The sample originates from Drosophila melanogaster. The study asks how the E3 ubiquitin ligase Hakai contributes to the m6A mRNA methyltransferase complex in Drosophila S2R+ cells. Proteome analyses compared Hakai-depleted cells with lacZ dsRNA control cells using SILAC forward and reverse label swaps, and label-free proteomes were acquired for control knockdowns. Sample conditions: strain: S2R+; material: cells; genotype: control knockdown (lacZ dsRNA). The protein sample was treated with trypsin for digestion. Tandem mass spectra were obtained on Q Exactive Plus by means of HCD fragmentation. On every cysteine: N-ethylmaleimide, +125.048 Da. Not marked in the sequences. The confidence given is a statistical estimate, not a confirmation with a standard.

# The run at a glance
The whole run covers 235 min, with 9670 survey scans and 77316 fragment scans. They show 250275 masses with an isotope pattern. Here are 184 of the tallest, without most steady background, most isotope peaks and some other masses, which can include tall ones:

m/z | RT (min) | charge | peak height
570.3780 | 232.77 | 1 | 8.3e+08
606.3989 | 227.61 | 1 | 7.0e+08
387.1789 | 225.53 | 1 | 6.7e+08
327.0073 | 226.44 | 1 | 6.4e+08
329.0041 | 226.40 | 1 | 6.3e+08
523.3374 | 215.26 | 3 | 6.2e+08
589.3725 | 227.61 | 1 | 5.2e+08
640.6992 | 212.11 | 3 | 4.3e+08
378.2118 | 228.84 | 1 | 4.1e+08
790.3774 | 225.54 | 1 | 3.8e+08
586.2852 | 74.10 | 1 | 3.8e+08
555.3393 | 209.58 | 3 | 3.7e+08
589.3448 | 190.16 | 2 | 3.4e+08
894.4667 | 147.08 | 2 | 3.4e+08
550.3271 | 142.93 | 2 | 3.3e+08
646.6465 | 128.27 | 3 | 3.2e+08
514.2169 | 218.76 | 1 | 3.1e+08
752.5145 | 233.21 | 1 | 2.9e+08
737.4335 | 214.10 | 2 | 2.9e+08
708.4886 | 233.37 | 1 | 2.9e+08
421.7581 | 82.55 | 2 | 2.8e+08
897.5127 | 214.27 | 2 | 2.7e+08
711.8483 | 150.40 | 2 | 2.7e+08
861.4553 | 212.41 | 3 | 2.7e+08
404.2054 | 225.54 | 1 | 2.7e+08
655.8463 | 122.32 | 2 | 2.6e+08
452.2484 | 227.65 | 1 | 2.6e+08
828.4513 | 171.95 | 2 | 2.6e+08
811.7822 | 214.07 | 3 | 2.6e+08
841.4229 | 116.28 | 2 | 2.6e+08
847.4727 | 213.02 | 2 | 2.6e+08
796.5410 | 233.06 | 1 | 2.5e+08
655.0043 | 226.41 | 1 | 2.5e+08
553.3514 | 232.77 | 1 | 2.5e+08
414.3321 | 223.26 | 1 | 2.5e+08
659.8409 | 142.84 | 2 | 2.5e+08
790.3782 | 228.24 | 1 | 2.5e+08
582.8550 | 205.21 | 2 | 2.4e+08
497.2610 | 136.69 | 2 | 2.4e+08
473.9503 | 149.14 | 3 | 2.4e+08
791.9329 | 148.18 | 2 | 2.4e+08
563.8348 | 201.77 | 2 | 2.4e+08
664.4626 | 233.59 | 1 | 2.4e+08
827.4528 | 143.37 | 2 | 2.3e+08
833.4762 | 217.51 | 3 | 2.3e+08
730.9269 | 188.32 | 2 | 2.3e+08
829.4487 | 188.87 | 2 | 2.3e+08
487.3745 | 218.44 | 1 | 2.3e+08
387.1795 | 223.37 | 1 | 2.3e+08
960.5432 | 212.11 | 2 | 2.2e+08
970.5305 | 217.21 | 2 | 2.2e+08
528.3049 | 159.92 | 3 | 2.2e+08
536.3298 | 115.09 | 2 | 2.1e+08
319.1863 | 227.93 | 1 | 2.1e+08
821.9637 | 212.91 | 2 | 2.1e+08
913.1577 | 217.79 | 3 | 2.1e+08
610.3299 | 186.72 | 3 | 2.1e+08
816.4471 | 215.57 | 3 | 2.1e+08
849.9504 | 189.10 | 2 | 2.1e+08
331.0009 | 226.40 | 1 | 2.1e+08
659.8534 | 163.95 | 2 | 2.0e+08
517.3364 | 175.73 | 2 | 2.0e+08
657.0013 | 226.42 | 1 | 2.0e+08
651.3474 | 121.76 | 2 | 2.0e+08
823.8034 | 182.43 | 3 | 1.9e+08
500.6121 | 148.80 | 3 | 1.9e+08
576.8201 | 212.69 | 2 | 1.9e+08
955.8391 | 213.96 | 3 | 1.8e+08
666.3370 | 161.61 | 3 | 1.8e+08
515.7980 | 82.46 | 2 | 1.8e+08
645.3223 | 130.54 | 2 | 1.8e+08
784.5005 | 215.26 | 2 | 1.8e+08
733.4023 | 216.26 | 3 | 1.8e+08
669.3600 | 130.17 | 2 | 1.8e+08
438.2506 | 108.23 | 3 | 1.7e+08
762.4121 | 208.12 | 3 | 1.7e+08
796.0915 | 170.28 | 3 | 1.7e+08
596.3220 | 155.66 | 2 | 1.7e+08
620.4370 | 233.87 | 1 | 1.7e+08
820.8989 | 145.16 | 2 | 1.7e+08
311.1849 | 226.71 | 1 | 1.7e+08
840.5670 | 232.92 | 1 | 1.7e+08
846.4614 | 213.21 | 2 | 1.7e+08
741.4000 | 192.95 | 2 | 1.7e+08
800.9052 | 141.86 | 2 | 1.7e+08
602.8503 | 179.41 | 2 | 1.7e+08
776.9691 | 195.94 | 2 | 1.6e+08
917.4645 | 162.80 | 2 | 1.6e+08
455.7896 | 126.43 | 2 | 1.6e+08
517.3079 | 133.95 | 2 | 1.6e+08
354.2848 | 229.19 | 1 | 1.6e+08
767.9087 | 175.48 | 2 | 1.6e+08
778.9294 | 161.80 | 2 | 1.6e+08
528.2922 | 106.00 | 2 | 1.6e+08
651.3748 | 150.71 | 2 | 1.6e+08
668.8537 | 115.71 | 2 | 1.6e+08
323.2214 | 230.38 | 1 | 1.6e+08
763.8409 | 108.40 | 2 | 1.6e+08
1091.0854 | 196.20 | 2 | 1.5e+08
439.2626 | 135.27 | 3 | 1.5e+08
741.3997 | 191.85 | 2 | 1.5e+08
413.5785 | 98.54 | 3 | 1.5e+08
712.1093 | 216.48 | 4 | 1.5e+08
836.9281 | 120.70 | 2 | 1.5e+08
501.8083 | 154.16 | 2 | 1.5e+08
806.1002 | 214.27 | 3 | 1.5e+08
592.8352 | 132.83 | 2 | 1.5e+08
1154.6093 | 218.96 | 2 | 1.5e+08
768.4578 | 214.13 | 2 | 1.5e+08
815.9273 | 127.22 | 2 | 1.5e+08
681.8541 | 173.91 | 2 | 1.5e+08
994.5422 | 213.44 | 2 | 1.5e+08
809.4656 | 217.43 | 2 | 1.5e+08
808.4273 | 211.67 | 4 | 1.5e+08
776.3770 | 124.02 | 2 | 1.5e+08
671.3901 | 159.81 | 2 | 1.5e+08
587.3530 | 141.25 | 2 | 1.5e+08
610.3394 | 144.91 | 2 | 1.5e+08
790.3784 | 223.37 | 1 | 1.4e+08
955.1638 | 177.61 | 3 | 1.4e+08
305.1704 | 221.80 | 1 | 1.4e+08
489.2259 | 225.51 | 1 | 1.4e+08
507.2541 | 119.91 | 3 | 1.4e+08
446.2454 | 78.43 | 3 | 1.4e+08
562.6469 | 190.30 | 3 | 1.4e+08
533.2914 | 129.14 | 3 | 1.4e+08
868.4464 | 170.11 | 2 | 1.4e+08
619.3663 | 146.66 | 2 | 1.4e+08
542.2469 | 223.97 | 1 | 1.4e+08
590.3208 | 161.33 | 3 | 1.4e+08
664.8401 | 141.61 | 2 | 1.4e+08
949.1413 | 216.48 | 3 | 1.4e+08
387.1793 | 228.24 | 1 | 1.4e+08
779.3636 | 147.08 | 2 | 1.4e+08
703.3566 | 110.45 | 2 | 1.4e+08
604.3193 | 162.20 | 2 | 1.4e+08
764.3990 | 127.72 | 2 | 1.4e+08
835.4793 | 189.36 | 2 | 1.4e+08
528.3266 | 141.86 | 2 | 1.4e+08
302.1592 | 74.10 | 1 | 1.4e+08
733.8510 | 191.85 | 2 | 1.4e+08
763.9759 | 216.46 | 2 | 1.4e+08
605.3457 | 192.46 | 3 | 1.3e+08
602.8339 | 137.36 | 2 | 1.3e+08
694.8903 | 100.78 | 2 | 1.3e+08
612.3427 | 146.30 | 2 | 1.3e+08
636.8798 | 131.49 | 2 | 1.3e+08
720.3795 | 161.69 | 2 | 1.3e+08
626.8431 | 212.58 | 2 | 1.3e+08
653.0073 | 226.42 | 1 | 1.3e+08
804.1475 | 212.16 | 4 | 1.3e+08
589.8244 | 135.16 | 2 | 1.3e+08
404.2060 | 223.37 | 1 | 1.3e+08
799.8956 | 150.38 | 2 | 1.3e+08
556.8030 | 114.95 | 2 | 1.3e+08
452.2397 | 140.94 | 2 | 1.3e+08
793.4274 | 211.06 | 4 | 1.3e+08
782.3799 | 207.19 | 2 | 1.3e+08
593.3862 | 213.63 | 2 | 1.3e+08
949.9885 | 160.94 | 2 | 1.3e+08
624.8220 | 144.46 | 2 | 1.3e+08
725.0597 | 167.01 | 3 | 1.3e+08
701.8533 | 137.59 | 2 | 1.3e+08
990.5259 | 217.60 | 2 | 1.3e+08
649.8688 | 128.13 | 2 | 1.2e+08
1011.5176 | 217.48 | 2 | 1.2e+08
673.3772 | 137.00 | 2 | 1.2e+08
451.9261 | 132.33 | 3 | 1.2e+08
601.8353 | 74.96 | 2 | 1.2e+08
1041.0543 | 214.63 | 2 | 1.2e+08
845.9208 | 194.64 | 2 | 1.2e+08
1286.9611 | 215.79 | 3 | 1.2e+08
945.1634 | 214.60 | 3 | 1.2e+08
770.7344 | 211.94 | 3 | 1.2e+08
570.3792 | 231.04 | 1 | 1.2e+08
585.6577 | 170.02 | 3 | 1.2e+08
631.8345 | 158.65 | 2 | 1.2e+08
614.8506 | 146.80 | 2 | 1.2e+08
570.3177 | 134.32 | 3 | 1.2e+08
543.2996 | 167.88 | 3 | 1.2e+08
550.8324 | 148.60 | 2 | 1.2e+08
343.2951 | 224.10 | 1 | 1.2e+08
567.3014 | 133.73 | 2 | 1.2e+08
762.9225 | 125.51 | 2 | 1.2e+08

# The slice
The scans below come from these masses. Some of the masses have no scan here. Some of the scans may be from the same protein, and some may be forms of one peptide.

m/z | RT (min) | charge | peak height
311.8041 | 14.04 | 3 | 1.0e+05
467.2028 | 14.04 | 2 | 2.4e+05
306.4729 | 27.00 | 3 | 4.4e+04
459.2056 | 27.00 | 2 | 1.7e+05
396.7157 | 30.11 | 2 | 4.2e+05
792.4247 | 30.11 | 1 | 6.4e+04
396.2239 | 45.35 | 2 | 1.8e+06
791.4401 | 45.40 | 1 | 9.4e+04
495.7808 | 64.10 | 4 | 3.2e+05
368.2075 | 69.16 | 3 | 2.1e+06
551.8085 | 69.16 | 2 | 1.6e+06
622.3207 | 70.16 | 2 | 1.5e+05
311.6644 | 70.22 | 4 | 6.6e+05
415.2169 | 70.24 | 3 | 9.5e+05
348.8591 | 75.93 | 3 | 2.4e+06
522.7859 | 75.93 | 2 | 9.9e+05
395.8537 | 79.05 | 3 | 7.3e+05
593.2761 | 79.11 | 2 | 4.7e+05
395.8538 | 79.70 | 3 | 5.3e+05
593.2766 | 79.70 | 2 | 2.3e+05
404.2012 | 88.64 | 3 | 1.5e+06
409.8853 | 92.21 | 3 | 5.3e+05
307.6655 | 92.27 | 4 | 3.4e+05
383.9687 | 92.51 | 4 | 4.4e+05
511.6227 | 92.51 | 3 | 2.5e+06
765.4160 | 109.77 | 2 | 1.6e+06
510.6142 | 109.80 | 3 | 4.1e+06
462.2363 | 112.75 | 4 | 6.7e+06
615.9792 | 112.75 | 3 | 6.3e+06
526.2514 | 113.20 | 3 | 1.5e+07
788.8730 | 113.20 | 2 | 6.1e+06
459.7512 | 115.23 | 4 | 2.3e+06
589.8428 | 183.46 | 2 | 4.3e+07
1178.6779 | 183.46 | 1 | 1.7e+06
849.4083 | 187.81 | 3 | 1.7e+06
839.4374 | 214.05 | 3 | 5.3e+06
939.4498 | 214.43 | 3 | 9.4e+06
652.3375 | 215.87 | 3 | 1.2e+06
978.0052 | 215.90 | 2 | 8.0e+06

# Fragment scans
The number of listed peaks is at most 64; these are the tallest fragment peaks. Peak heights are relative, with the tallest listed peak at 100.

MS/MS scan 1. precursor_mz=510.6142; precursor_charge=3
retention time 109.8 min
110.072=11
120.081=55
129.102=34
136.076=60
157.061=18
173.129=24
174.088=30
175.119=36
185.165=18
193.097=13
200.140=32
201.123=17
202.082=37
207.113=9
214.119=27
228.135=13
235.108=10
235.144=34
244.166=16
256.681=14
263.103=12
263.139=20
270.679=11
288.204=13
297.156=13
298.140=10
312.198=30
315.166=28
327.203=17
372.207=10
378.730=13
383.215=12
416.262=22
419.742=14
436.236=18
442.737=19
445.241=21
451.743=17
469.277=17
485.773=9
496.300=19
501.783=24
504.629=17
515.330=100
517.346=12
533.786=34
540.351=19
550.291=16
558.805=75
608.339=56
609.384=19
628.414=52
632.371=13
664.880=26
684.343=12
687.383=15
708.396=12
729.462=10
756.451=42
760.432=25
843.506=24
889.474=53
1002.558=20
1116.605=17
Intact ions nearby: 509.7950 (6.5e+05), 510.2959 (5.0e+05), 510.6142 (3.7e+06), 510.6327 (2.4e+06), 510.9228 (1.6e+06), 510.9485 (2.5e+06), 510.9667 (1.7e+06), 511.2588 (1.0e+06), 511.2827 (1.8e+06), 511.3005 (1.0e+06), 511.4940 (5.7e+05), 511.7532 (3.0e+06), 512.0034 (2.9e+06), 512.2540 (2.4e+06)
Fragment matches:
mz,ion
174.088,a2
175.119,y1
200.140,y3-NH3++
202.082,b2
288.204,y2
297.156,b3-H2O
298.140,b3-NH3
315.166,b3
327.203,internal-LVN
372.207,y6-NH3++
436.236,y7-H2O++
445.241,y7++
501.783,y8++
517.346,y4
550.291,y9-NH3++
558.805,y9++
608.339,y10++
632.371,y5
664.880,y11++
708.396,y12++
760.432,y6
889.474,y7
1002.558,y8
1116.605,y9
Call: NSLVNIEQDTKIR [0.99]

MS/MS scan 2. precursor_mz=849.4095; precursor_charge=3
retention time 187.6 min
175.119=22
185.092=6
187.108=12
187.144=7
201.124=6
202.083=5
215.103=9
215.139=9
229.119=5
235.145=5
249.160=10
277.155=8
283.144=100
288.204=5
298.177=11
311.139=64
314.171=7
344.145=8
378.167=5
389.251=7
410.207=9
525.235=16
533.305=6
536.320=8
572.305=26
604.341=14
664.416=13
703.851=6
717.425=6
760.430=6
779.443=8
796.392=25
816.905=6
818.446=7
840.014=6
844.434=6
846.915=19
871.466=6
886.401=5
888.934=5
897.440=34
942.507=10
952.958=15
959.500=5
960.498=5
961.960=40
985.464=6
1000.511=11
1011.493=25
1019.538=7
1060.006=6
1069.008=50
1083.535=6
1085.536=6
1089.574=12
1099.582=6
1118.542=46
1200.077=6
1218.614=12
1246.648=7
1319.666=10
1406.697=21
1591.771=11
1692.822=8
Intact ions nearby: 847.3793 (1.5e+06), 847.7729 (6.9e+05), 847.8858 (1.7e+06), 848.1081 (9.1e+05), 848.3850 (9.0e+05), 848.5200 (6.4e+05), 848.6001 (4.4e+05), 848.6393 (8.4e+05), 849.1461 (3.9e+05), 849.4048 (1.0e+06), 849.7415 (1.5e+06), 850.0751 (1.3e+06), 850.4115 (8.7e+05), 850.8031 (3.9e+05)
Fragment matches:
mz,ion
175.119,y1
187.108,internal-VD-CO
187.144,internal-TI-CO
201.124,internal-VE-CO
215.103,internal-VD
215.139,internal-TI
229.119,internal-VE
283.144,a2
288.204,y2
311.139,b2
314.171,internal-VDV
344.145,internal-DVE
378.167,internal-YVD
389.251,y3
410.207,b3
525.235,b4
536.320,y4
664.416,y5
703.851,y11++
779.443,y6
796.392,y13++
846.915,y14++
888.934,y15-NH3++
897.440,y15++
942.507,y7
952.958,y16-H2O++
961.960,y16++
1011.493,y17++
1060.006,y18-H2O++
1069.008,y18++
1089.574,y8
1118.542,y19++
1200.077,y20++
1218.614,y9
1319.666,y10
1406.697,y11
1591.771,y13
1692.822,y14
Call: FYVDVETTGQSTEFYDKFTIR [0.99]

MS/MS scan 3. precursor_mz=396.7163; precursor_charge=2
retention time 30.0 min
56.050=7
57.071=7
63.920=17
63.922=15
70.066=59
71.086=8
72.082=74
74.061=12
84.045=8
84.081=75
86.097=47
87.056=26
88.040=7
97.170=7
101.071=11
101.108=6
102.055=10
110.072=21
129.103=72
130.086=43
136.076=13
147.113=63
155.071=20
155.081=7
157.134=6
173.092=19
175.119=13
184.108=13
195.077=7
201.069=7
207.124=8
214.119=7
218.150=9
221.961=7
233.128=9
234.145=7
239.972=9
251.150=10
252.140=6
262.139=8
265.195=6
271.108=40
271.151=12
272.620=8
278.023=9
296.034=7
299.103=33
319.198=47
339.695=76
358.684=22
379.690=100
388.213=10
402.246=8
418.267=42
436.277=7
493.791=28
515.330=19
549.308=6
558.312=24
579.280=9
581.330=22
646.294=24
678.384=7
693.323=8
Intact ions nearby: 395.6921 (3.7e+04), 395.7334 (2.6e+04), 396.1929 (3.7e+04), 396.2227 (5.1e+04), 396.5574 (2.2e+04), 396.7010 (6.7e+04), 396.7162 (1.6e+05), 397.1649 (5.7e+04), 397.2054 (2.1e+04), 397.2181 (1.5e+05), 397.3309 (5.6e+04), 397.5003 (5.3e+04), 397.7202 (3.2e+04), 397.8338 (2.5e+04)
Fragment matches:
mz,ion
70.066,Imm-P
72.082,Imm-V
74.061,Imm-T
84.081,Imm-K-NH3
87.056,a1
101.108,Imm-K
129.103,y1-H2O
130.086,y1-NH3
136.076,Imm-Y
147.113,y1
184.108,a2
195.077,b2-NH3
218.150,y2
319.198,y3
339.695,y6++
418.267,y4
581.330,y5
678.384,y6
Call: NPYVTAK [0.99]

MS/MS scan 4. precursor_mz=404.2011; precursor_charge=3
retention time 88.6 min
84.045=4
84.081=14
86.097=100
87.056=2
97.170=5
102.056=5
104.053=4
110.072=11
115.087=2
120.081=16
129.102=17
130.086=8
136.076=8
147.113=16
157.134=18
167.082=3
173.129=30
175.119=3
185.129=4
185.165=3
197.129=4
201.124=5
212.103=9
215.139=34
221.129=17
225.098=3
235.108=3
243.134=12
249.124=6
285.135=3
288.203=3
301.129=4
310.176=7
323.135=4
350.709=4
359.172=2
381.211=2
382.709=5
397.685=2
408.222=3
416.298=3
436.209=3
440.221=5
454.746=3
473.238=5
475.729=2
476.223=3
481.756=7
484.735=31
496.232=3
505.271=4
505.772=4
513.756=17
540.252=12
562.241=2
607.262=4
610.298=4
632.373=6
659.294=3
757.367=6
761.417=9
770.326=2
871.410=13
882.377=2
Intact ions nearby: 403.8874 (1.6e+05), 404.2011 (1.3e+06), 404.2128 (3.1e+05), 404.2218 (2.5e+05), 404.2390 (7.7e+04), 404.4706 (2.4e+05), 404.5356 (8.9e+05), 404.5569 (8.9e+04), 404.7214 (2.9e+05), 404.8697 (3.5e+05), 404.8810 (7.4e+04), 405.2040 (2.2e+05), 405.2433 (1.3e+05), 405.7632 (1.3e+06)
Fragment matches:
mz,ion
84.045,Imm-E-H2O
84.081,Imm-K-NH3
86.097,Imm-L/I
87.056,Imm-N
102.056,Imm-E
110.072,Imm-H
120.081,Imm-F
129.102,y1-H2O
130.086,y1-NH3
136.076,Imm-Y
147.113,y1
212.103,internal-PN
215.139,a2
243.134,b2
285.135,internal-FH
301.129,internal-HY
310.176,y2
359.172,internal-PNF
436.209,y6++
473.238,y3
476.223,y7-NH3++
484.735,y7++
496.232,internal-PNFH
540.252,y8-H2O++
562.241,internal-NFHY
610.298,y4
659.294,internal-PNFHY
757.367,y5
871.410,y6
Call: IEPNFHYYK [0.99]

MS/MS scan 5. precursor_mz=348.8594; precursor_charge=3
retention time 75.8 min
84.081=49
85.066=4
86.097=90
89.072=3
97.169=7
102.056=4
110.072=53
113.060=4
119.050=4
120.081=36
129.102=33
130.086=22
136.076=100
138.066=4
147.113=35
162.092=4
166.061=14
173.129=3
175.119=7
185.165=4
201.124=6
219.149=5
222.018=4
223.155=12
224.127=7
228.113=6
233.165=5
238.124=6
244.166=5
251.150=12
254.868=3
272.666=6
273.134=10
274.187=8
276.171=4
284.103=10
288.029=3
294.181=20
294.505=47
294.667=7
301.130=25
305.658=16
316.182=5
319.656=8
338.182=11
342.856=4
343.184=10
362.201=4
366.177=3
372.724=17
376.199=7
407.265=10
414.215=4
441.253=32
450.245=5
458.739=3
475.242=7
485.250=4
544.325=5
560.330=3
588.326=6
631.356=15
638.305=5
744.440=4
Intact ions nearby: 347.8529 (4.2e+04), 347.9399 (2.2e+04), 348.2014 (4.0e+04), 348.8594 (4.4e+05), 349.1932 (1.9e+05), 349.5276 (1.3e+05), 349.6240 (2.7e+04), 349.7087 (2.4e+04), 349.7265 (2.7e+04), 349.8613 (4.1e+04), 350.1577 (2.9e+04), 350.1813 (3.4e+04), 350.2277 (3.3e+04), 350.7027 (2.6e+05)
Fragment matches:
mz,ion
84.081,Imm-K-NH3
86.097,Imm-L/I
110.072,Imm-H
120.081,Imm-F
129.102,y1-H2O
130.086,y1-NH3
136.076,Imm-Y
147.113,y1
173.129,internal-IS-CO
201.124,internal-IS
223.155,internal-HI-CO
251.150,internal-HI
272.666,y4++
273.134,a2
276.171,y2-H2O
294.181,y2
294.505,y7+++
301.130,b2
316.182,y5++
319.656,b5++
338.182,internal-HIS
342.856,precursor-H2O+++
343.184,precursor-NH3+++
372.724,y6++
376.199,b6++
407.265,y3
414.215,b3
441.253,y7++
475.242,internal-HISH
485.250,internal-SHLF
544.325,y4
631.356,y5
638.305,b5
744.440,y6
Call: YHISHLFK [0.99]

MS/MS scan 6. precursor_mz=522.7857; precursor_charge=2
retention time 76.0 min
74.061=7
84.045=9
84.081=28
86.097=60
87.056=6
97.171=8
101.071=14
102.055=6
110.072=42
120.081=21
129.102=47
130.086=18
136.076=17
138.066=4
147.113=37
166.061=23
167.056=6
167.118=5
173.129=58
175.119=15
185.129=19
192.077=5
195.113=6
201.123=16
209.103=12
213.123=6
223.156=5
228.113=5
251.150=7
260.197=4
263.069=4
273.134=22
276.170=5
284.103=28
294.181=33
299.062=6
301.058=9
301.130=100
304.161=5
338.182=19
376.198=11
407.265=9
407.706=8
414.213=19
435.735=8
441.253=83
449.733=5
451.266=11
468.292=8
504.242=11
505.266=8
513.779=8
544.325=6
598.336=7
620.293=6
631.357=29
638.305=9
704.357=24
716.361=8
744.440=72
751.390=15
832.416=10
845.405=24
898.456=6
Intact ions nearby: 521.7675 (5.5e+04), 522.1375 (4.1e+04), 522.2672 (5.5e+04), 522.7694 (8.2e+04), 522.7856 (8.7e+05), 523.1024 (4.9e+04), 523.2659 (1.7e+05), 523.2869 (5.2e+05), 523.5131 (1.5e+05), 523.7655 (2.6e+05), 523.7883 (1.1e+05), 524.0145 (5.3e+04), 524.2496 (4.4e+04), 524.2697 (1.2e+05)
Same neutral mass as scan 5, in a different charge state and at about the same time. Shared peaks include scan 5's b6++, y1, y2, y3, y4, y5, y6 and y7++.
Fragment matches:
mz,ion
84.081,Imm-K-NH3
86.097,Imm-L/I
110.072,Imm-H
120.081,Imm-F
129.102,y1-H2O
130.086,y1-NH3
136.076,Imm-Y
147.113,y1
173.129,internal-IS-CO
201.123,internal-IS
223.156,internal-HI-CO
251.150,internal-HI
273.134,a2
276.170,y2-H2O
294.181,y2
301.130,b2
338.182,internal-HIS
376.198,b6++
407.265,y3
414.213,b3
441.253,y7++
449.733,b7++
451.266,internal-ISHL
513.779,precursor-H2O++
544.325,y4
620.293,b5-H2O
631.357,y5
638.305,b5
744.440,y6
751.390,b6
898.456,b7
Call: YHISHLFK [0.99]

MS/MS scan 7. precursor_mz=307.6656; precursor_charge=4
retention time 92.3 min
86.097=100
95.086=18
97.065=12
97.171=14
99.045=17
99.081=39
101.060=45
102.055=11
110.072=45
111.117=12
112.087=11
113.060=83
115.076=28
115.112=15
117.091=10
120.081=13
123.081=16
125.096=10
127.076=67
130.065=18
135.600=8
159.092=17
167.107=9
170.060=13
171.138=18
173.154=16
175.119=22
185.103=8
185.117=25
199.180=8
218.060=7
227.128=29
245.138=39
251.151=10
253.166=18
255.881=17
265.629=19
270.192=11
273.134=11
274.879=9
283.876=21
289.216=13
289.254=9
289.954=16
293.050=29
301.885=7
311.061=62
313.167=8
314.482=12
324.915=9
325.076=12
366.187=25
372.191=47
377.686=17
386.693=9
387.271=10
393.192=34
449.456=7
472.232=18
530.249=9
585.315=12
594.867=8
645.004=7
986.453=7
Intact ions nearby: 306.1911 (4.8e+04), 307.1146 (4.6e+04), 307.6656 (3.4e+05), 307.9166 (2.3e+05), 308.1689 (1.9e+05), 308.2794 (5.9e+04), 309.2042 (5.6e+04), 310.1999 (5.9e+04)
Fragment matches:
mz,ion
86.097,Imm-L/I
102.055,Imm-E
110.072,Imm-H
112.087,Imm-R-NH3
135.600,b2++
159.092,Imm-W
175.119,y1
253.166,b2-NH3
265.629,y4++
270.192,b2
313.167,y5-H2O++
372.191,y8+++
377.686,y6-H2O++
386.693,y6++
393.192,y3
472.232,internal-RWE
530.249,y4
585.315,b4
Call: LRWELHSMR [0.99]

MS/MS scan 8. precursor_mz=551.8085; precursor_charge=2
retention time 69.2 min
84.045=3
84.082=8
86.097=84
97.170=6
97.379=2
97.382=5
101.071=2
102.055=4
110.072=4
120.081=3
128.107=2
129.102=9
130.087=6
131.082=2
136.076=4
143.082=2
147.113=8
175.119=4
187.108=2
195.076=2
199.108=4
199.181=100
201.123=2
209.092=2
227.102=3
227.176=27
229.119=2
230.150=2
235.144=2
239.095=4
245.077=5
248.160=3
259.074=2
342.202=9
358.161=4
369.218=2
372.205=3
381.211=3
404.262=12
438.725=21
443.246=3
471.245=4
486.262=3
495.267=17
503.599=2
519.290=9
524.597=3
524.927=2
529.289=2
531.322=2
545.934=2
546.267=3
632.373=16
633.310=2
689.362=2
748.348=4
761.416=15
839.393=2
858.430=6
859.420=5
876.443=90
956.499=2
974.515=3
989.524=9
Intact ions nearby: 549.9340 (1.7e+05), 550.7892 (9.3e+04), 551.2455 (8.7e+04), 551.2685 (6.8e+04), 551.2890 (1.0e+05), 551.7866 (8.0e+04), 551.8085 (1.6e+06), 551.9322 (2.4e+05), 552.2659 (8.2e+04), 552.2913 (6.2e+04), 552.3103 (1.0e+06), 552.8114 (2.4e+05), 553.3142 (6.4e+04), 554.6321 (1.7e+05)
Fragment matches:
mz,ion
84.045,Imm-E-H2O
84.082,Imm-K-NH3
86.097,Imm-L/I
102.055,Imm-E
129.102,y1-H2O
130.087,y1-NH3
147.113,y1
199.181,a2
201.123,internal-ID-CO
227.176,b2
229.119,internal-ID
230.150,y2-H2O
245.077,internal-DE
248.160,y2
342.202,b3
358.161,internal-IDE
372.205,y6-H2O++
381.211,y6++
404.262,y3
438.725,y7++
471.245,b4
486.262,y8-H2O++
495.267,y8++
519.290,y4
632.373,y5
761.416,y6
858.430,y7-H2O
859.420,y7-NH3
876.443,y7
956.499,b8
989.524,y8
Call: LIDELDRTK [0.99]

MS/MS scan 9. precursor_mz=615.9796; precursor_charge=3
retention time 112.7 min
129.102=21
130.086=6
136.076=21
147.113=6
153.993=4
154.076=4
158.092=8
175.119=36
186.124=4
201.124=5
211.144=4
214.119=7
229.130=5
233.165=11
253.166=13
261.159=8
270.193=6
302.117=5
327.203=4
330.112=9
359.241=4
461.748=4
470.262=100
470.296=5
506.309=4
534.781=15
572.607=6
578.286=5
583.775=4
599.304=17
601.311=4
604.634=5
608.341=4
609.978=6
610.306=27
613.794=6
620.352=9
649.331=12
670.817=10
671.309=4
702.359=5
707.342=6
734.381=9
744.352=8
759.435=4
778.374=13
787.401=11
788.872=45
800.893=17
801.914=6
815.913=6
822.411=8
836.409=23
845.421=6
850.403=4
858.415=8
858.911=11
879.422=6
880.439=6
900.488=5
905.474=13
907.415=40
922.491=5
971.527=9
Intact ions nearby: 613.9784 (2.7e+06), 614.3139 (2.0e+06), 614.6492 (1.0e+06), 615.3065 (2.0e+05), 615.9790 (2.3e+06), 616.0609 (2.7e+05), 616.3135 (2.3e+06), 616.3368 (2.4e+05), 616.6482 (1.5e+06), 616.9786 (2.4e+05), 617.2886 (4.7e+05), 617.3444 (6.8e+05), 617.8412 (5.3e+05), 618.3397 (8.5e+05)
Fragment matches:
mz,ion
136.076,Imm-Y
158.092,y1-NH3
175.119,y1
229.130,y2-NH3
233.165,internal-FL-CO
253.166,b2-NH3
261.159,internal-FL
270.193,b2
359.241,y3
461.748,y7-NH3++
470.262,y7++
506.309,y4
534.781,y8++
578.286,y13+++
599.304,y9++
609.978,precursor-H2O+++
610.306,precursor-NH3+++
613.794,b9++
620.352,y5
649.331,b5
670.817,b10++
707.342,y11++
744.352,b11++
778.374,b6
788.872,y12++
800.893,b12++
836.409,b13++
858.415,y13-NH3++
858.911,y13-NH3++ iso1
879.422,a7
907.415,b7
922.491,y7-NH3
Call: IRYSEEEYRNFLAR [0.99]

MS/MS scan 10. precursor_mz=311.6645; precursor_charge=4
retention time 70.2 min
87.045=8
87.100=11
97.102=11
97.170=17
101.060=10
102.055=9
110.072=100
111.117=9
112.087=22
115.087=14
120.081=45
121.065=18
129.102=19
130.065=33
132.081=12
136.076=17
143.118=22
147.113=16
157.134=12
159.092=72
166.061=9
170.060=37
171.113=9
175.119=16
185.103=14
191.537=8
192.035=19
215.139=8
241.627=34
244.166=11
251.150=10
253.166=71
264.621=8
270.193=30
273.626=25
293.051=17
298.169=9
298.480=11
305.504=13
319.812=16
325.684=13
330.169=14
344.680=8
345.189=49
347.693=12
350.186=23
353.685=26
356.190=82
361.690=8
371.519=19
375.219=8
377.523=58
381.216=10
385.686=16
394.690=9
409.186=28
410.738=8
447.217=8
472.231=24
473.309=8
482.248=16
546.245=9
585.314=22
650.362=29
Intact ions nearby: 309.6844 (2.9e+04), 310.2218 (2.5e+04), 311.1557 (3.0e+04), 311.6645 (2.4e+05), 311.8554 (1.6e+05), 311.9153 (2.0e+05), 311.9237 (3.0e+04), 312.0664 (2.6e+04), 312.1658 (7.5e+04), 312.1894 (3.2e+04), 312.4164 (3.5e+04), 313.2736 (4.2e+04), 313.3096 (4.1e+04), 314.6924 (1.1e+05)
Compared with scan 7, this peptide measures about 16.00 Da heavier. Recurring here: that scan's b2, b4 and y1. Shifted by that mass, divided by the ion's charge: that scan's y3 to 409.186, y4 to 546.245, y4++ to 273.626, y6++ to 394.690, y8+++ to 377.523.
Fragment matches:
mz,ion
102.055,Imm-E
110.072,Imm-H
112.087,Imm-R-NH3
159.092,Imm-W
175.119,y1
241.627,y4-CH4SO++
253.166,b2-NH3
264.621,y4-H2O++
270.193,b2
273.626,y4++
298.169,y5-CH4SO++
330.169,y5++
345.189,y3-CH4SO
377.523,y8+++
385.686,y6-H2O++
394.690,y6++
409.186,y3
472.231,internal-RWE
482.248,y4-CH4SO
546.245,y4
585.314,b4
Call: LRWELHSM(ox)R [0.99]

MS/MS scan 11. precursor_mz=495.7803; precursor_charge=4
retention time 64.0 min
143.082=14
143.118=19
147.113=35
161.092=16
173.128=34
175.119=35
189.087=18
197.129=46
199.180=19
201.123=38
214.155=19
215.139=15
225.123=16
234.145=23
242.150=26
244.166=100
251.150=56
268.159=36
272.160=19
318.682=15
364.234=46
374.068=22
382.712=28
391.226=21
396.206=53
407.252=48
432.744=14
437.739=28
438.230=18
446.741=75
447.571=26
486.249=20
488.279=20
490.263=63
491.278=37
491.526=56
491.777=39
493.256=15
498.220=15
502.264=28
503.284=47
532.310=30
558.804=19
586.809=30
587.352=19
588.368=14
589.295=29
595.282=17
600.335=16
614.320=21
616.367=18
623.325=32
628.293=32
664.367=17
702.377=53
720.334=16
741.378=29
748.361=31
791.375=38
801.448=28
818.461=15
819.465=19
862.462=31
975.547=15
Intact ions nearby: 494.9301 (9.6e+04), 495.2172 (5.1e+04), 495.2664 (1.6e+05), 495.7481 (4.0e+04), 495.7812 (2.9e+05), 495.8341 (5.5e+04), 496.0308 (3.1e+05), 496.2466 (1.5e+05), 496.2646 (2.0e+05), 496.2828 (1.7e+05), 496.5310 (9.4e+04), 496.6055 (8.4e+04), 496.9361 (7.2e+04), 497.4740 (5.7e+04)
Fragment matches:
mz,ion
147.113,y1
234.145,y2
268.159,b4++
318.682,b5++
382.712,b6++
407.252,b3
437.739,b7-H2O++
438.230,b7-NH3++
446.741,b7++
488.279,y9++
491.278,precursor-H2O++++
491.526,precursor-NH3++++
491.777,precursor-NH3++++ iso1
503.284,b8++
532.310,y5
600.335,y11-NH3++
664.367,y12-NH3++
862.462,y8
975.547,y9
Call: RIHQTQQLLSDKANLSK [0.99]
Looks chimeric with: SLAMTTPDR/2 at m/z 496.25, with y1 175.119, b2 201.123, b3 272.160, y5 589.295, y6 720.334, y7 791.375

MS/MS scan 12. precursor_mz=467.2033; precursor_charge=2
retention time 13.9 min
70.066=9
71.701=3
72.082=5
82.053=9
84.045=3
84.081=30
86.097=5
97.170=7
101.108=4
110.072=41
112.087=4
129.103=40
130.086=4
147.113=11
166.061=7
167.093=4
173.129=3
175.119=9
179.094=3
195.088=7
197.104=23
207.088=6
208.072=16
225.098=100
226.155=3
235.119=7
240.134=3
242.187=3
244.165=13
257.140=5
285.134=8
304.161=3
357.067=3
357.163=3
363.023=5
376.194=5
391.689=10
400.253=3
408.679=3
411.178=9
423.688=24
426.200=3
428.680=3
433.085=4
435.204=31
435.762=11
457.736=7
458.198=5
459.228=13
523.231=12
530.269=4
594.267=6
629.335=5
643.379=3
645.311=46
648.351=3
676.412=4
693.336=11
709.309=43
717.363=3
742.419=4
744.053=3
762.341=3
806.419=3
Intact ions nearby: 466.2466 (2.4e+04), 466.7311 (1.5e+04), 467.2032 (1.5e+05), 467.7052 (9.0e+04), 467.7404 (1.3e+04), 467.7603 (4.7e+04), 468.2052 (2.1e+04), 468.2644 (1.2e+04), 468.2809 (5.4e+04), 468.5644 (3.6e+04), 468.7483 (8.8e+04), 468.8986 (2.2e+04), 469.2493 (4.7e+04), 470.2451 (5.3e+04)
Fragment matches:
mz,ion
110.072,Imm-H
112.087,Imm-R-NH3
175.119,y1
197.104,a2
207.088,b2-H2O
225.098,b2
376.194,y3
391.689,y6-CH4SO++
411.178,b3
423.688,y6++
435.204,precursor-CH4SO++
458.198,precursor-H2O++
459.228,y4-CH4SO
523.231,y4
645.311,y5-CH4SO
709.309,y5
Call: SHWM(ox)NSR [0.99]

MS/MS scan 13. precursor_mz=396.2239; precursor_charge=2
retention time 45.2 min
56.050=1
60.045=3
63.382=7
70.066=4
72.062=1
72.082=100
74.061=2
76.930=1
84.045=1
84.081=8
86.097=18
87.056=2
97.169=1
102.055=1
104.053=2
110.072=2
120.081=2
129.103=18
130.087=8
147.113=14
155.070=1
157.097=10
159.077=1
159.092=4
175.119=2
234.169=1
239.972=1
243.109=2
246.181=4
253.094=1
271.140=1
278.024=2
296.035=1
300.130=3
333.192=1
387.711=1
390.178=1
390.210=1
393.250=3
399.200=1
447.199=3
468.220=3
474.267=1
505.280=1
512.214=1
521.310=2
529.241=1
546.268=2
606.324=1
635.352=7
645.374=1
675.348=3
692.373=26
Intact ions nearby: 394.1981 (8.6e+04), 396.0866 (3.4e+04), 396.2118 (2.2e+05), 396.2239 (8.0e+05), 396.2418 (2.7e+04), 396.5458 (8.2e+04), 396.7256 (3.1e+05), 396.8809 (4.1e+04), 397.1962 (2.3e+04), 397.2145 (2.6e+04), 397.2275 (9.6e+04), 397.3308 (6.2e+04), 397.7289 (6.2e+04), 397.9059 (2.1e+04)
Fragment matches:
mz,ion
72.082,Imm-V
84.045,Imm-Q-NH3
84.081,Imm-K-NH3
87.056,Imm-N
120.081,Imm-F
129.103,a2
130.087,y1-NH3
147.113,y1
157.097,b2
243.109,internal-NQ
246.181,y2
271.140,b3
300.130,internal-GNQ
387.711,precursor-NH3++
390.178,internal-NQF
393.250,y3
399.200,b4
447.199,internal-GNQF
521.310,y4
529.241,b5-NH3
546.268,b5
635.352,y5
675.348,y6-NH3
692.373,y6
Call: VGNQFVK [0.99]

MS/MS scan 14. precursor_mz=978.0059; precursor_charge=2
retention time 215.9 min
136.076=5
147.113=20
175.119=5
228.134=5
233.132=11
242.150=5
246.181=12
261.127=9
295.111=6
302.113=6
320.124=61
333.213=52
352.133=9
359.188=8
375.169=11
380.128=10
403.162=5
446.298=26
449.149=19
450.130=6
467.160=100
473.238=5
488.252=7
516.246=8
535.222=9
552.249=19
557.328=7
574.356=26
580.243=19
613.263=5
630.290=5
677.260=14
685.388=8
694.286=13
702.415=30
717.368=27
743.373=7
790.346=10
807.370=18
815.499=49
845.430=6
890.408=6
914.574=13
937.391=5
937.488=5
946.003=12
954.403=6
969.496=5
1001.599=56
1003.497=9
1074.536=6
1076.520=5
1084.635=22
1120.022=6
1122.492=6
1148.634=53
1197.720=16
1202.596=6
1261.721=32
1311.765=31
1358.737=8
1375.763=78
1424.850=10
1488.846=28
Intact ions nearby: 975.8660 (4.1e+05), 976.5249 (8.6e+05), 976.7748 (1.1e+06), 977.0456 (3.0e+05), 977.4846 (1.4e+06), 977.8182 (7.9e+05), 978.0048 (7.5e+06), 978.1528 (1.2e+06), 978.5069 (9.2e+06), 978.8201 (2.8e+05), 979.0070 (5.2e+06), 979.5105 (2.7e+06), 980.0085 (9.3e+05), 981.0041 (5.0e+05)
Fragment matches:
mz,ion
147.113,y1
228.134,internal-IN
233.132,internal-M(ox)I-CO
242.150,internal-LQ
246.181,y2
261.127,internal-M(ox)I
295.111,internal-FM(ox)
302.113,b3-H2O
320.124,b3
333.213,y3
352.133,internal-GFM(ox)
375.169,internal-M(ox)IN
403.162,b4-CH4SO
446.298,y4
449.149,b4-H2O
467.160,b4
488.252,internal-M(ox)INL
516.246,b5-CH4SO
552.249,a5
557.328,y5-NH3
574.356,y5
580.243,b5
630.290,b6-CH4SO
677.260,b6-NH3
685.388,y6-NH3
694.286,b6
702.415,y6
743.373,b7-CH4SO
790.346,b7-NH3
807.370,b7
815.499,y7
890.408,b8-CH4SO
914.574,y8
946.003,precursor-CH4SO++
954.403,b8
969.496,precursor-NH3++
1001.599,y9
1084.635,y10-CH4SO
1122.492,b10-H2O
1148.634,y10
1197.720,y11-CH4SO
1261.721,y11
1311.765,y12-CH4SO
1358.737,y12-NH3
1375.763,y12
1424.850,y13-CH4SO
1488.846,y13
Call: DGFM(ox)INLM(ox)SVLQQLSVK [0.99]

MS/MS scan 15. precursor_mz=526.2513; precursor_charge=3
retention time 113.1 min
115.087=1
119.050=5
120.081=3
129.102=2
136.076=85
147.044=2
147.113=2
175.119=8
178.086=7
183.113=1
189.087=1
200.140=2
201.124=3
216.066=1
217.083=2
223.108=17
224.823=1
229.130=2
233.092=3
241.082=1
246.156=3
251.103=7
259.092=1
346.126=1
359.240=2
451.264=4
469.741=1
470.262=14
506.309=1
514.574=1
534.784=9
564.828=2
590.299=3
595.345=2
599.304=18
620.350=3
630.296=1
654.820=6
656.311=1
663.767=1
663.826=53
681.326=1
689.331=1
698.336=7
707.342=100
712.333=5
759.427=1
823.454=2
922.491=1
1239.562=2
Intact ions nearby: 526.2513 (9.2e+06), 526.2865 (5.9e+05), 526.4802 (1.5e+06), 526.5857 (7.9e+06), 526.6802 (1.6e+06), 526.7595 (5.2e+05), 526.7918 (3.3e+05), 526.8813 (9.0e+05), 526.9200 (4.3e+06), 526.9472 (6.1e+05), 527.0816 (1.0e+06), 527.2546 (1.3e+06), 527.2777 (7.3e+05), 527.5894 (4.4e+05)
Against scan 9, this peptide measures about 269.18 Da lighter. Shared peaks include scan 9's y1, y3, y4, y5, y7++, y8++, y9++ and y11++.
Fragment matches:
mz,ion
120.081,Imm-F
136.076,Imm-Y
175.119,y1
189.087,internal-SE-CO
217.083,internal-SE
223.108,a2
229.130,y2-NH3
233.092,b2-H2O
241.082,internal-EE-H2O
246.156,y2
251.103,b2
259.092,internal-EE
346.126,internal-SEE
359.240,y3
470.262,y7++
506.309,y4
534.784,y8++
590.299,y9-H2O++
599.304,y9++
620.350,y5
654.820,y10-H2O++
663.826,y10++
698.336,y11-H2O++
707.342,y11++
759.427,y6-NH3
922.491,y7-NH3
Call: YSEEEYRNFLAR [0.99]

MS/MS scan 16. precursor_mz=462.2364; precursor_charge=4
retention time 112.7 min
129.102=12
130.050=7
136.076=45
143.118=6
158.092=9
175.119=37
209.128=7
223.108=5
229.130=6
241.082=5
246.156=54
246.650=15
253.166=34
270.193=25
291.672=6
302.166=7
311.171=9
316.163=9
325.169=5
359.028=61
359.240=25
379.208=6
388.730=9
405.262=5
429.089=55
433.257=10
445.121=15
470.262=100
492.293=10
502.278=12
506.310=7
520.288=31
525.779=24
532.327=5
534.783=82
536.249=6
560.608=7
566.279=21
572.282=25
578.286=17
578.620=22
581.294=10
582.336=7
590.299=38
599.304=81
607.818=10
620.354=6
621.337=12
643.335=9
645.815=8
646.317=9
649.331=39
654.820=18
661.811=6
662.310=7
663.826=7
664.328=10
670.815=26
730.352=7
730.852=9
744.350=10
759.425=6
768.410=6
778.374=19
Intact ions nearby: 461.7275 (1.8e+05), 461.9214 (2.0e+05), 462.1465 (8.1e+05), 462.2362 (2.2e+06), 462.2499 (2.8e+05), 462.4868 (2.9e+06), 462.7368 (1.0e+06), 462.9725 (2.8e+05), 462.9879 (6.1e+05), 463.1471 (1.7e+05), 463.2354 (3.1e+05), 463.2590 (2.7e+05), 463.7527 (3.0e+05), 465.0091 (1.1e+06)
Same neutral mass as scan 9, at another charge and at about the same time. Shared peaks include that scan's y1, y3, y4, y5, y7++, y8++, y9++ and y13+++.
Fragment matches:
mz,ion
136.076,Imm-Y
158.092,y1-NH3
175.119,y1
229.130,y2-NH3
246.156,y2
253.166,b2-NH3
270.193,b2
302.166,y5-NH3++
316.163,b5-H2O++
325.169,b5++
359.240,y3
388.730,y6++
405.262,a3
433.257,b3
470.262,y7++
492.293,a4
502.278,b4-H2O
506.310,y4
520.288,b4
525.779,y8-H2O++
534.783,y8++
536.249,internal-RYSE
578.286,y13+++
578.620,y13+++ iso1
590.299,y9-H2O++
599.304,y9++
620.354,y5
621.337,a5
649.331,b5
654.820,y10-H2O++
661.811,b10-H2O++
662.310,b10-H2O++ iso1
663.826,y10++
664.328,y10++ iso1
670.815,b10++
744.350,b11++
759.425,y6-NH3
778.374,b6
Call: IRYSEEEYRNFLAR [0.99]

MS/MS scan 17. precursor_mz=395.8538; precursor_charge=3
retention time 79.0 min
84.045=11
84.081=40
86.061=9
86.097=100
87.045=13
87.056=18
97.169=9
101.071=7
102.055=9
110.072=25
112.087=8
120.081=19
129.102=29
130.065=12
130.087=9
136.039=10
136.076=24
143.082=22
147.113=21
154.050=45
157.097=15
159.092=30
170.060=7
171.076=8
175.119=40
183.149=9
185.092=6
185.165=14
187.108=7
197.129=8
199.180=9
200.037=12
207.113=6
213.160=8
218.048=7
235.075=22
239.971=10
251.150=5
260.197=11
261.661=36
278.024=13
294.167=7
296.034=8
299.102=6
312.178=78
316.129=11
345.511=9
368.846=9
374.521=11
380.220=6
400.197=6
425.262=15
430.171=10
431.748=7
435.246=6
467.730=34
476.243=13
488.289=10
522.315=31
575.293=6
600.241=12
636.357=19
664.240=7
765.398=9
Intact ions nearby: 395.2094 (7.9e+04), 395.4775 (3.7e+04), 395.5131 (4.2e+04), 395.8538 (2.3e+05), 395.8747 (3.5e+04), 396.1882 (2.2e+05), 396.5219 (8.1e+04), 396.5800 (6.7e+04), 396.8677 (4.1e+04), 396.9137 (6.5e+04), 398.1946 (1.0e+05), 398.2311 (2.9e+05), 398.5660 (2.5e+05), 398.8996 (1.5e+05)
Fragment matches:
mz,ion
84.045,Imm-E-H2O
86.097,Imm-L/I
87.056,Imm-N
102.055,Imm-E
110.072,Imm-H
112.087,Imm-R-NH3
159.092,Imm-W
171.076,b2-CH4SO
175.119,y1
235.075,b2
251.150,internal-IH
261.661,y4++
294.167,y2-H2O
312.178,y2
316.129,internal-WE
374.521,precursor-CH4SO+++
425.262,y3
430.171,internal-WEN
467.730,y7-NH3++
476.243,y7++
522.315,y4
600.241,b5-CH4SO
636.357,y5
664.240,b5
765.398,y6
Call: SM(ox)WENPIHR [0.99]

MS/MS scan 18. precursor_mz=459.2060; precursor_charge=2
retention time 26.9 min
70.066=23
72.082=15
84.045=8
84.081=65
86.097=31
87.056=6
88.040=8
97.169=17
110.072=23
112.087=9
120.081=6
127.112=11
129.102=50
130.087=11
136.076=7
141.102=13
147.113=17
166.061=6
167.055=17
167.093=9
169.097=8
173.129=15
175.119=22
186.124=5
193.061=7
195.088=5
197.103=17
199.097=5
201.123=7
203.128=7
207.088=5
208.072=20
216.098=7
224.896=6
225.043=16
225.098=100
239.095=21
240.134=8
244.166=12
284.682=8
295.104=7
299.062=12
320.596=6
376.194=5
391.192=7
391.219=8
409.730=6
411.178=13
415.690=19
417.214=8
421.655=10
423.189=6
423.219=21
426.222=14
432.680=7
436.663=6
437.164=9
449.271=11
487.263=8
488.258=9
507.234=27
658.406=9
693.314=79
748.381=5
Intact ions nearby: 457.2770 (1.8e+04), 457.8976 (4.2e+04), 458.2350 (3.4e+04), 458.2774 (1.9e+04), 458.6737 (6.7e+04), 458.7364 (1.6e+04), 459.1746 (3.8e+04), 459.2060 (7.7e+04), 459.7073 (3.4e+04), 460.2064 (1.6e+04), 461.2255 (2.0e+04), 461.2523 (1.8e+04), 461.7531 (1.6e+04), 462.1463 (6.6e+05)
Against scan 12, the neutral mass is about 15.99 Da lighter. The peaks in common include scan 12's b2, b3, y1 and y3. Shifted by that mass, divided by the ion's charge: that scan's y4 to 507.234, y5 to 693.314, y6++ to 415.690.
Fragment matches:
mz,ion
87.056,Imm-N
110.072,Imm-H
112.087,Imm-R-NH3
175.119,y1
197.103,a2
207.088,b2-H2O
225.098,b2
376.194,y3
411.178,b3
415.690,y6++
507.234,y4
693.314,y5
Call: SHWMNSR [0.98]

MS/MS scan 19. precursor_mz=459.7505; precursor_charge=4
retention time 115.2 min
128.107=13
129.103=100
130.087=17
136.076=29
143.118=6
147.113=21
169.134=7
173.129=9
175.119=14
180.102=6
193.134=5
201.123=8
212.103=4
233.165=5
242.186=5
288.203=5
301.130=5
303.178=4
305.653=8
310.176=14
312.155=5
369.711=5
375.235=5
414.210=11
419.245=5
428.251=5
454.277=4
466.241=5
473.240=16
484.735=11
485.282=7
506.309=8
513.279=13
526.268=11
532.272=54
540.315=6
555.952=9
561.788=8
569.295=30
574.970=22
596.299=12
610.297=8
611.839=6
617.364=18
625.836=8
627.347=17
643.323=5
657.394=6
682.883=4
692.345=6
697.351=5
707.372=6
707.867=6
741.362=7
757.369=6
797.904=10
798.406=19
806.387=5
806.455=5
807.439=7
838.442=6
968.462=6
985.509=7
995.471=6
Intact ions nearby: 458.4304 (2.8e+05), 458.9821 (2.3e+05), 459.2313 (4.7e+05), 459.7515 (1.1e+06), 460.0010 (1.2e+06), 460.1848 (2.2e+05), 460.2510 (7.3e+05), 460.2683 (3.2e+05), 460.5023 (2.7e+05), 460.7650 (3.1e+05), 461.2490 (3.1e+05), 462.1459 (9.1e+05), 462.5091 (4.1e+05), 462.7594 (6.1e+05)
Compared with scan 4, this peptide measures about 625.39 Da heavier. Shared peaks include scan 4's y1, y2, y3, y4, y5 and y7++.
Fragment matches:
mz,ion
129.103,y1-H2O
130.087,y1-NH3
136.076,Imm-Y
147.113,y1
169.134,b3-H2O++
242.186,b2
305.653,y4++
310.176,y2
473.240,y3
484.735,y7++
532.272,y12+++
540.315,b9++
574.970,y13+++
610.297,y4
741.362,y11++
757.369,y5
797.904,y12++
798.406,y12++ iso1
968.462,y7
Call: IKLDRIEPNFHYYK [0.99]

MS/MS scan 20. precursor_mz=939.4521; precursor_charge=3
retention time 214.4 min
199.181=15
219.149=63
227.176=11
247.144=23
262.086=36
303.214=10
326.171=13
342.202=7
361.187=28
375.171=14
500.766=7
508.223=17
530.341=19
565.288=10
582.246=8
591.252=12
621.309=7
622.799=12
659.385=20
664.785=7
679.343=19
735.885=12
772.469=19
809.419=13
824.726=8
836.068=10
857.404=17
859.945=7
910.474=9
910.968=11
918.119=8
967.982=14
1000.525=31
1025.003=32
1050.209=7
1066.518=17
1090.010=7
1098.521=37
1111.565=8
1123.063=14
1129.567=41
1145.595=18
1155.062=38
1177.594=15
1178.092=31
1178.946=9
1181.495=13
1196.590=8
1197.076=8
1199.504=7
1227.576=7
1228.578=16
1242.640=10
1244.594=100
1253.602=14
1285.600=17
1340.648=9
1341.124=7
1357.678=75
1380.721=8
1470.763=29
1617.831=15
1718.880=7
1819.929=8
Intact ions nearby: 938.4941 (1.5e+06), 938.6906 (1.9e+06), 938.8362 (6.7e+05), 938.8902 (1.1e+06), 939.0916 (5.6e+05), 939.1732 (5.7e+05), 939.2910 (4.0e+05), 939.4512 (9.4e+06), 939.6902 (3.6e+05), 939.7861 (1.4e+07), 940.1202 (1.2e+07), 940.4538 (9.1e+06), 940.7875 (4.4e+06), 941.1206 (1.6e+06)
Fragment matches:
mz,ion
199.181,internal-LL-CO
219.149,a2
227.176,internal-LL
247.144,b2
262.086,internal-NM(ox)
303.214,y2
342.202,internal-LLD
361.187,b3
375.171,internal-NM(ox)L
500.766,y7++
508.223,b4
530.341,y4
565.288,y8++
621.309,b5
622.799,y9++
659.385,y5
679.343,y10++
735.885,y11++
772.469,y6
809.419,y12++
857.404,y20+++
859.945,y13++
910.474,y14++
910.968,y14++ iso1
918.119,precursor-CH4SO+++
967.982,y15++
1000.525,y7
1025.003,y16++
1066.518,y17-CH4SO++
1090.010,y17-NH3++
1098.521,y17++
1111.565,y8-H2O
1123.063,y18-CH4SO++
1129.567,y8
1155.062,y18++
1181.495,b10-H2O
1199.504,b10
1227.576,y9-NH3
1228.578,y19++
1244.594,y9
1253.602,y20-CH4SO++
1285.600,y20++
1340.648,y10-NH3
1357.678,y10
1470.763,y11
1617.831,y12
1718.880,y13
1819.929,y14
Call: FVNM(ox)LM(ox)NDTTFLLDECLENLKR [0.99]

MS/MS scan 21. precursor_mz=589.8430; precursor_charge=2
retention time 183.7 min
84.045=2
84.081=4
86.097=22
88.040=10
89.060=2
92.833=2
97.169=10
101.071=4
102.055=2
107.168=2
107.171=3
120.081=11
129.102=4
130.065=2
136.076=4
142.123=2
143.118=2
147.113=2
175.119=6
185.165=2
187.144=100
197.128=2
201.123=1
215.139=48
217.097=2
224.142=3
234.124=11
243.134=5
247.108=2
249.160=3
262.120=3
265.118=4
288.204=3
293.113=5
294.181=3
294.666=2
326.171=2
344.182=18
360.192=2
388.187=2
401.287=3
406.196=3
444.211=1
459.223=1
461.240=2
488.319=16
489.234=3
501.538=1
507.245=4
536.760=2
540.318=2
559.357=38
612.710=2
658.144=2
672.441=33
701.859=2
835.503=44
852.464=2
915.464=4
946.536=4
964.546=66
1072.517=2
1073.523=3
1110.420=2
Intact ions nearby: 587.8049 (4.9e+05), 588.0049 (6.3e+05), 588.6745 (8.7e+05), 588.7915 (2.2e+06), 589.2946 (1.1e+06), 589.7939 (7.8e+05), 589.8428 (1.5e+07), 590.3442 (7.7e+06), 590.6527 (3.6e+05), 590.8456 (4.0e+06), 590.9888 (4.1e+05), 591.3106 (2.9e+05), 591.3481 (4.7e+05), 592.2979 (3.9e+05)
Fragment matches:
mz,ion
84.045,Imm-E-H2O
86.097,Imm-L/I
102.055,Imm-E
136.076,Imm-Y
175.119,y1
187.144,a2
197.128,b2-H2O
201.123,internal-SI
215.139,b2
243.134,internal-LE
265.118,internal-EY-CO
288.204,y2
293.113,internal-EY
326.171,b3-H2O
344.182,b3
388.187,internal-LEY-H2O
401.287,y3
406.196,internal-LEY
488.319,y4
489.234,b4-H2O
507.245,b4
559.357,y5
672.441,y6
835.503,y7
946.536,y8-H2O
964.546,y8
Call: TLEYIASILR [0.99]

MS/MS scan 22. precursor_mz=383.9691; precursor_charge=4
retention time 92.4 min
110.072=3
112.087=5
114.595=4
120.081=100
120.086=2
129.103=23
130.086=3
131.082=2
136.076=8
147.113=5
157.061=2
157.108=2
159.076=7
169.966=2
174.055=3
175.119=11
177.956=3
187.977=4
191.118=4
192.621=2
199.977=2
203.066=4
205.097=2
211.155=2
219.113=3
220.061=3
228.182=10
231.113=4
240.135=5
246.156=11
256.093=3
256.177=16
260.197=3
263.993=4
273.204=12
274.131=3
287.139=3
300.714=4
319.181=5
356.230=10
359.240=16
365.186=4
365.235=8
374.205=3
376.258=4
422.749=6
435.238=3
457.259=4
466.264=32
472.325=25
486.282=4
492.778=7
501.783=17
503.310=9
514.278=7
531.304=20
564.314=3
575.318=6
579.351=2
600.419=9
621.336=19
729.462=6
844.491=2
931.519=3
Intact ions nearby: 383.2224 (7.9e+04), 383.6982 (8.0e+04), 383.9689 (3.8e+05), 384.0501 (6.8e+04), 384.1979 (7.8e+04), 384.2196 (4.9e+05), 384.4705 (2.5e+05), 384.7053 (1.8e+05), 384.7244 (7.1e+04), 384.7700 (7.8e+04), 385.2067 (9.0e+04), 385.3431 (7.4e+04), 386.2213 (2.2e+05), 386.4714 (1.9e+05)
Fragment matches:
mz,ion
112.087,Imm-R-NH3
120.081,b2-NH3++
131.082,internal-AS-CO
157.108,y1-H2O
159.076,internal-AS
175.119,y1
191.118,internal-FA-CO
192.621,b3++
203.066,internal-SD
219.113,internal-FA
228.182,a2
246.156,y2
256.177,b2
300.714,y5++
356.230,y6-H2O++
359.240,y3
365.235,y6++
422.749,y7++
457.259,y8-H2O++
466.264,y8++
472.325,y4
492.778,y9-H2O++
501.783,y9++
503.310,a4
514.278,b4-NH3
531.304,b4
575.318,y10++
600.419,y5
729.462,y6
844.491,y7
931.519,y8
Call: RVQFASDEKLLAR [0.99]

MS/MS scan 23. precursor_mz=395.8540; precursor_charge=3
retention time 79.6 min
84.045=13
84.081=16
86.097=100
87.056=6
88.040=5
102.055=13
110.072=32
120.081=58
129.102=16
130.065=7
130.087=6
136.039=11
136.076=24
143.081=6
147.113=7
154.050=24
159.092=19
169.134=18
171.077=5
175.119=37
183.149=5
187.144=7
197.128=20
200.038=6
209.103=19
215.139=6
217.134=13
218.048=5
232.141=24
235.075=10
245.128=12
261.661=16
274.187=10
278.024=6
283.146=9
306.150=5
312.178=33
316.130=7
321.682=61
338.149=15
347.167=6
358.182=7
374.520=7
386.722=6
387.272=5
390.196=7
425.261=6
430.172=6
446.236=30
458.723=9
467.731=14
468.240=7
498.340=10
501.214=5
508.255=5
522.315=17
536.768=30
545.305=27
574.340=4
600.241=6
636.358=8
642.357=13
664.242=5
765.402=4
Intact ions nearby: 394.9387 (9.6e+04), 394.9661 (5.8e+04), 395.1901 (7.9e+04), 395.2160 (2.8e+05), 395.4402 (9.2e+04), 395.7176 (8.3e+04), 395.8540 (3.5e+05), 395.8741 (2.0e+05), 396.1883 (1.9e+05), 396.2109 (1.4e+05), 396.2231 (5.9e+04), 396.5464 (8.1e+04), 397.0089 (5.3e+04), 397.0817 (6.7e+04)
The same precursor as scan 17. Shared peaks include that scan's b5, y1, y2, y3, y4, y4++, y5 and y6.
Fragment matches:
mz,ion
84.045,Imm-E-H2O
86.097,Imm-L/I
87.056,Imm-N
102.055,Imm-E
110.072,Imm-H
159.092,Imm-W
171.077,b2-CH4SO
175.119,y1
235.075,b2
261.661,y4++
312.178,y2
374.520,precursor-CH4SO+++
425.261,y3
430.172,internal-WEN
467.731,y7-NH3++
522.315,y4
600.241,b5-CH4SO
636.358,y5
664.242,b5
765.402,y6
Call: SM(ox)WENPIHR [0.99]
Looks chimeric with: FPVVDGR/2 at m/z 395.22, with y2 232.141, b2 245.128, y3 347.167, y4 446.236, y5 545.305, y6 642.357

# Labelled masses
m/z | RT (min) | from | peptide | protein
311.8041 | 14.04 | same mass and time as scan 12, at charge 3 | SHWM(ox)NSR | Ube4B
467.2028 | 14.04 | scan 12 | SHWM(ox)NSR | Ube4B
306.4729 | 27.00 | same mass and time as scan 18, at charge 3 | SHWMNSR | Ube4B
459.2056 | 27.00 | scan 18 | SHWMNSR | Ube4B
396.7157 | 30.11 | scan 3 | NPYVTAK | Ube4B
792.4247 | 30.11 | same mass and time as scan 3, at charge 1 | NPYVTAK | Ube4B
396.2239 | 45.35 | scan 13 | VGNQFVK | Ube4B
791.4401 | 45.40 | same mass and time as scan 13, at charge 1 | VGNQFVK | Ube4B
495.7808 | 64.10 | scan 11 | RIHQTQQLLSDKANLSK | Ube4B
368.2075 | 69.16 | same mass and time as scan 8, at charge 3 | LIDELDRTK | Ube4B
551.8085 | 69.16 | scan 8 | LIDELDRTK | Ube4B
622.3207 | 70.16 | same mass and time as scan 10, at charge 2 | LRWELHSM(ox)R | Ube4B
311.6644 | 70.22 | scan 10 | LRWELHSM(ox)R | Ube4B
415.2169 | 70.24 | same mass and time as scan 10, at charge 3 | LRWELHSM(ox)R | Ube4B
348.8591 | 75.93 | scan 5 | YHISHLFK | Ube4B
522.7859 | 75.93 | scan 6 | YHISHLFK | Ube4B
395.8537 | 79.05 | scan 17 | SM(ox)WENPIHR | Ube4B
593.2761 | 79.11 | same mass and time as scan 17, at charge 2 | SM(ox)WENPIHR | Ube4B
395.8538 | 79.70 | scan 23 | SM(ox)WENPIHR | Ube4B
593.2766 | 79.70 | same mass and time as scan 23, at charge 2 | SM(ox)WENPIHR | Ube4B
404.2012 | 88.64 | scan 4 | IEPNFHYYK | Ube4B
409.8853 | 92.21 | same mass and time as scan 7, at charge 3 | LRWELHSMR | Ube4B
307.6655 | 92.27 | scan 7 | LRWELHSMR | Ube4B
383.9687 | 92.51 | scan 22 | RVQFASDEKLLAR | Ube4B
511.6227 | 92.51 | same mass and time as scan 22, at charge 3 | RVQFASDEKLLAR | Ube4B
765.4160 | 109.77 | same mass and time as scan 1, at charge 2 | NSLVNIEQDTKIR | Ube4B
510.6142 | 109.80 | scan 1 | NSLVNIEQDTKIR | Ube4B
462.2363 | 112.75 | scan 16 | IRYSEEEYRNFLAR | Ube4B
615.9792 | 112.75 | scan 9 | IRYSEEEYRNFLAR | Ube4B
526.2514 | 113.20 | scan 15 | YSEEEYRNFLAR | Ube4B
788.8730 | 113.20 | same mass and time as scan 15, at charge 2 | YSEEEYRNFLAR | Ube4B
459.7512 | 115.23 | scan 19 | IKLDRIEPNFHYYK | Ube4B
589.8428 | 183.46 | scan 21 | TLEYIASILR | Ube4B
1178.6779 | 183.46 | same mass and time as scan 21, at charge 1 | TLEYIASILR | Ube4B
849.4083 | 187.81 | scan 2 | FYVDVETTGQSTEFYDKFTIR | Ube4B
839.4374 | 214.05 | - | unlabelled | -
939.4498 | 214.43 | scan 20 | FVNM(ox)LM(ox)NDTTFLLDECLENLKR | Ube4B
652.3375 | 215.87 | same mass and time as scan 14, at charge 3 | DGFM(ox)INLM(ox)SVLQQLSVK | Ube4B
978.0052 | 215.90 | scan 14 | DGFM(ox)INLM(ox)SVLQQLSVK | Ube4B

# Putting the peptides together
- Scans 1, 2, 3, 4, 5, 6, 7, 8, 9, 10, 11, 12, 13, 14, 15, 16, 17, 18, 19, 20, 21, 22 and 23: 18 peptides of Ubiquitin conjugation factor E4 B (Ube4B, Q9VK44). These scans cover residues 543-551, 571-580, 585-653, 700-715, 843-849, 886-923 and 932-976 of its 1217 residues.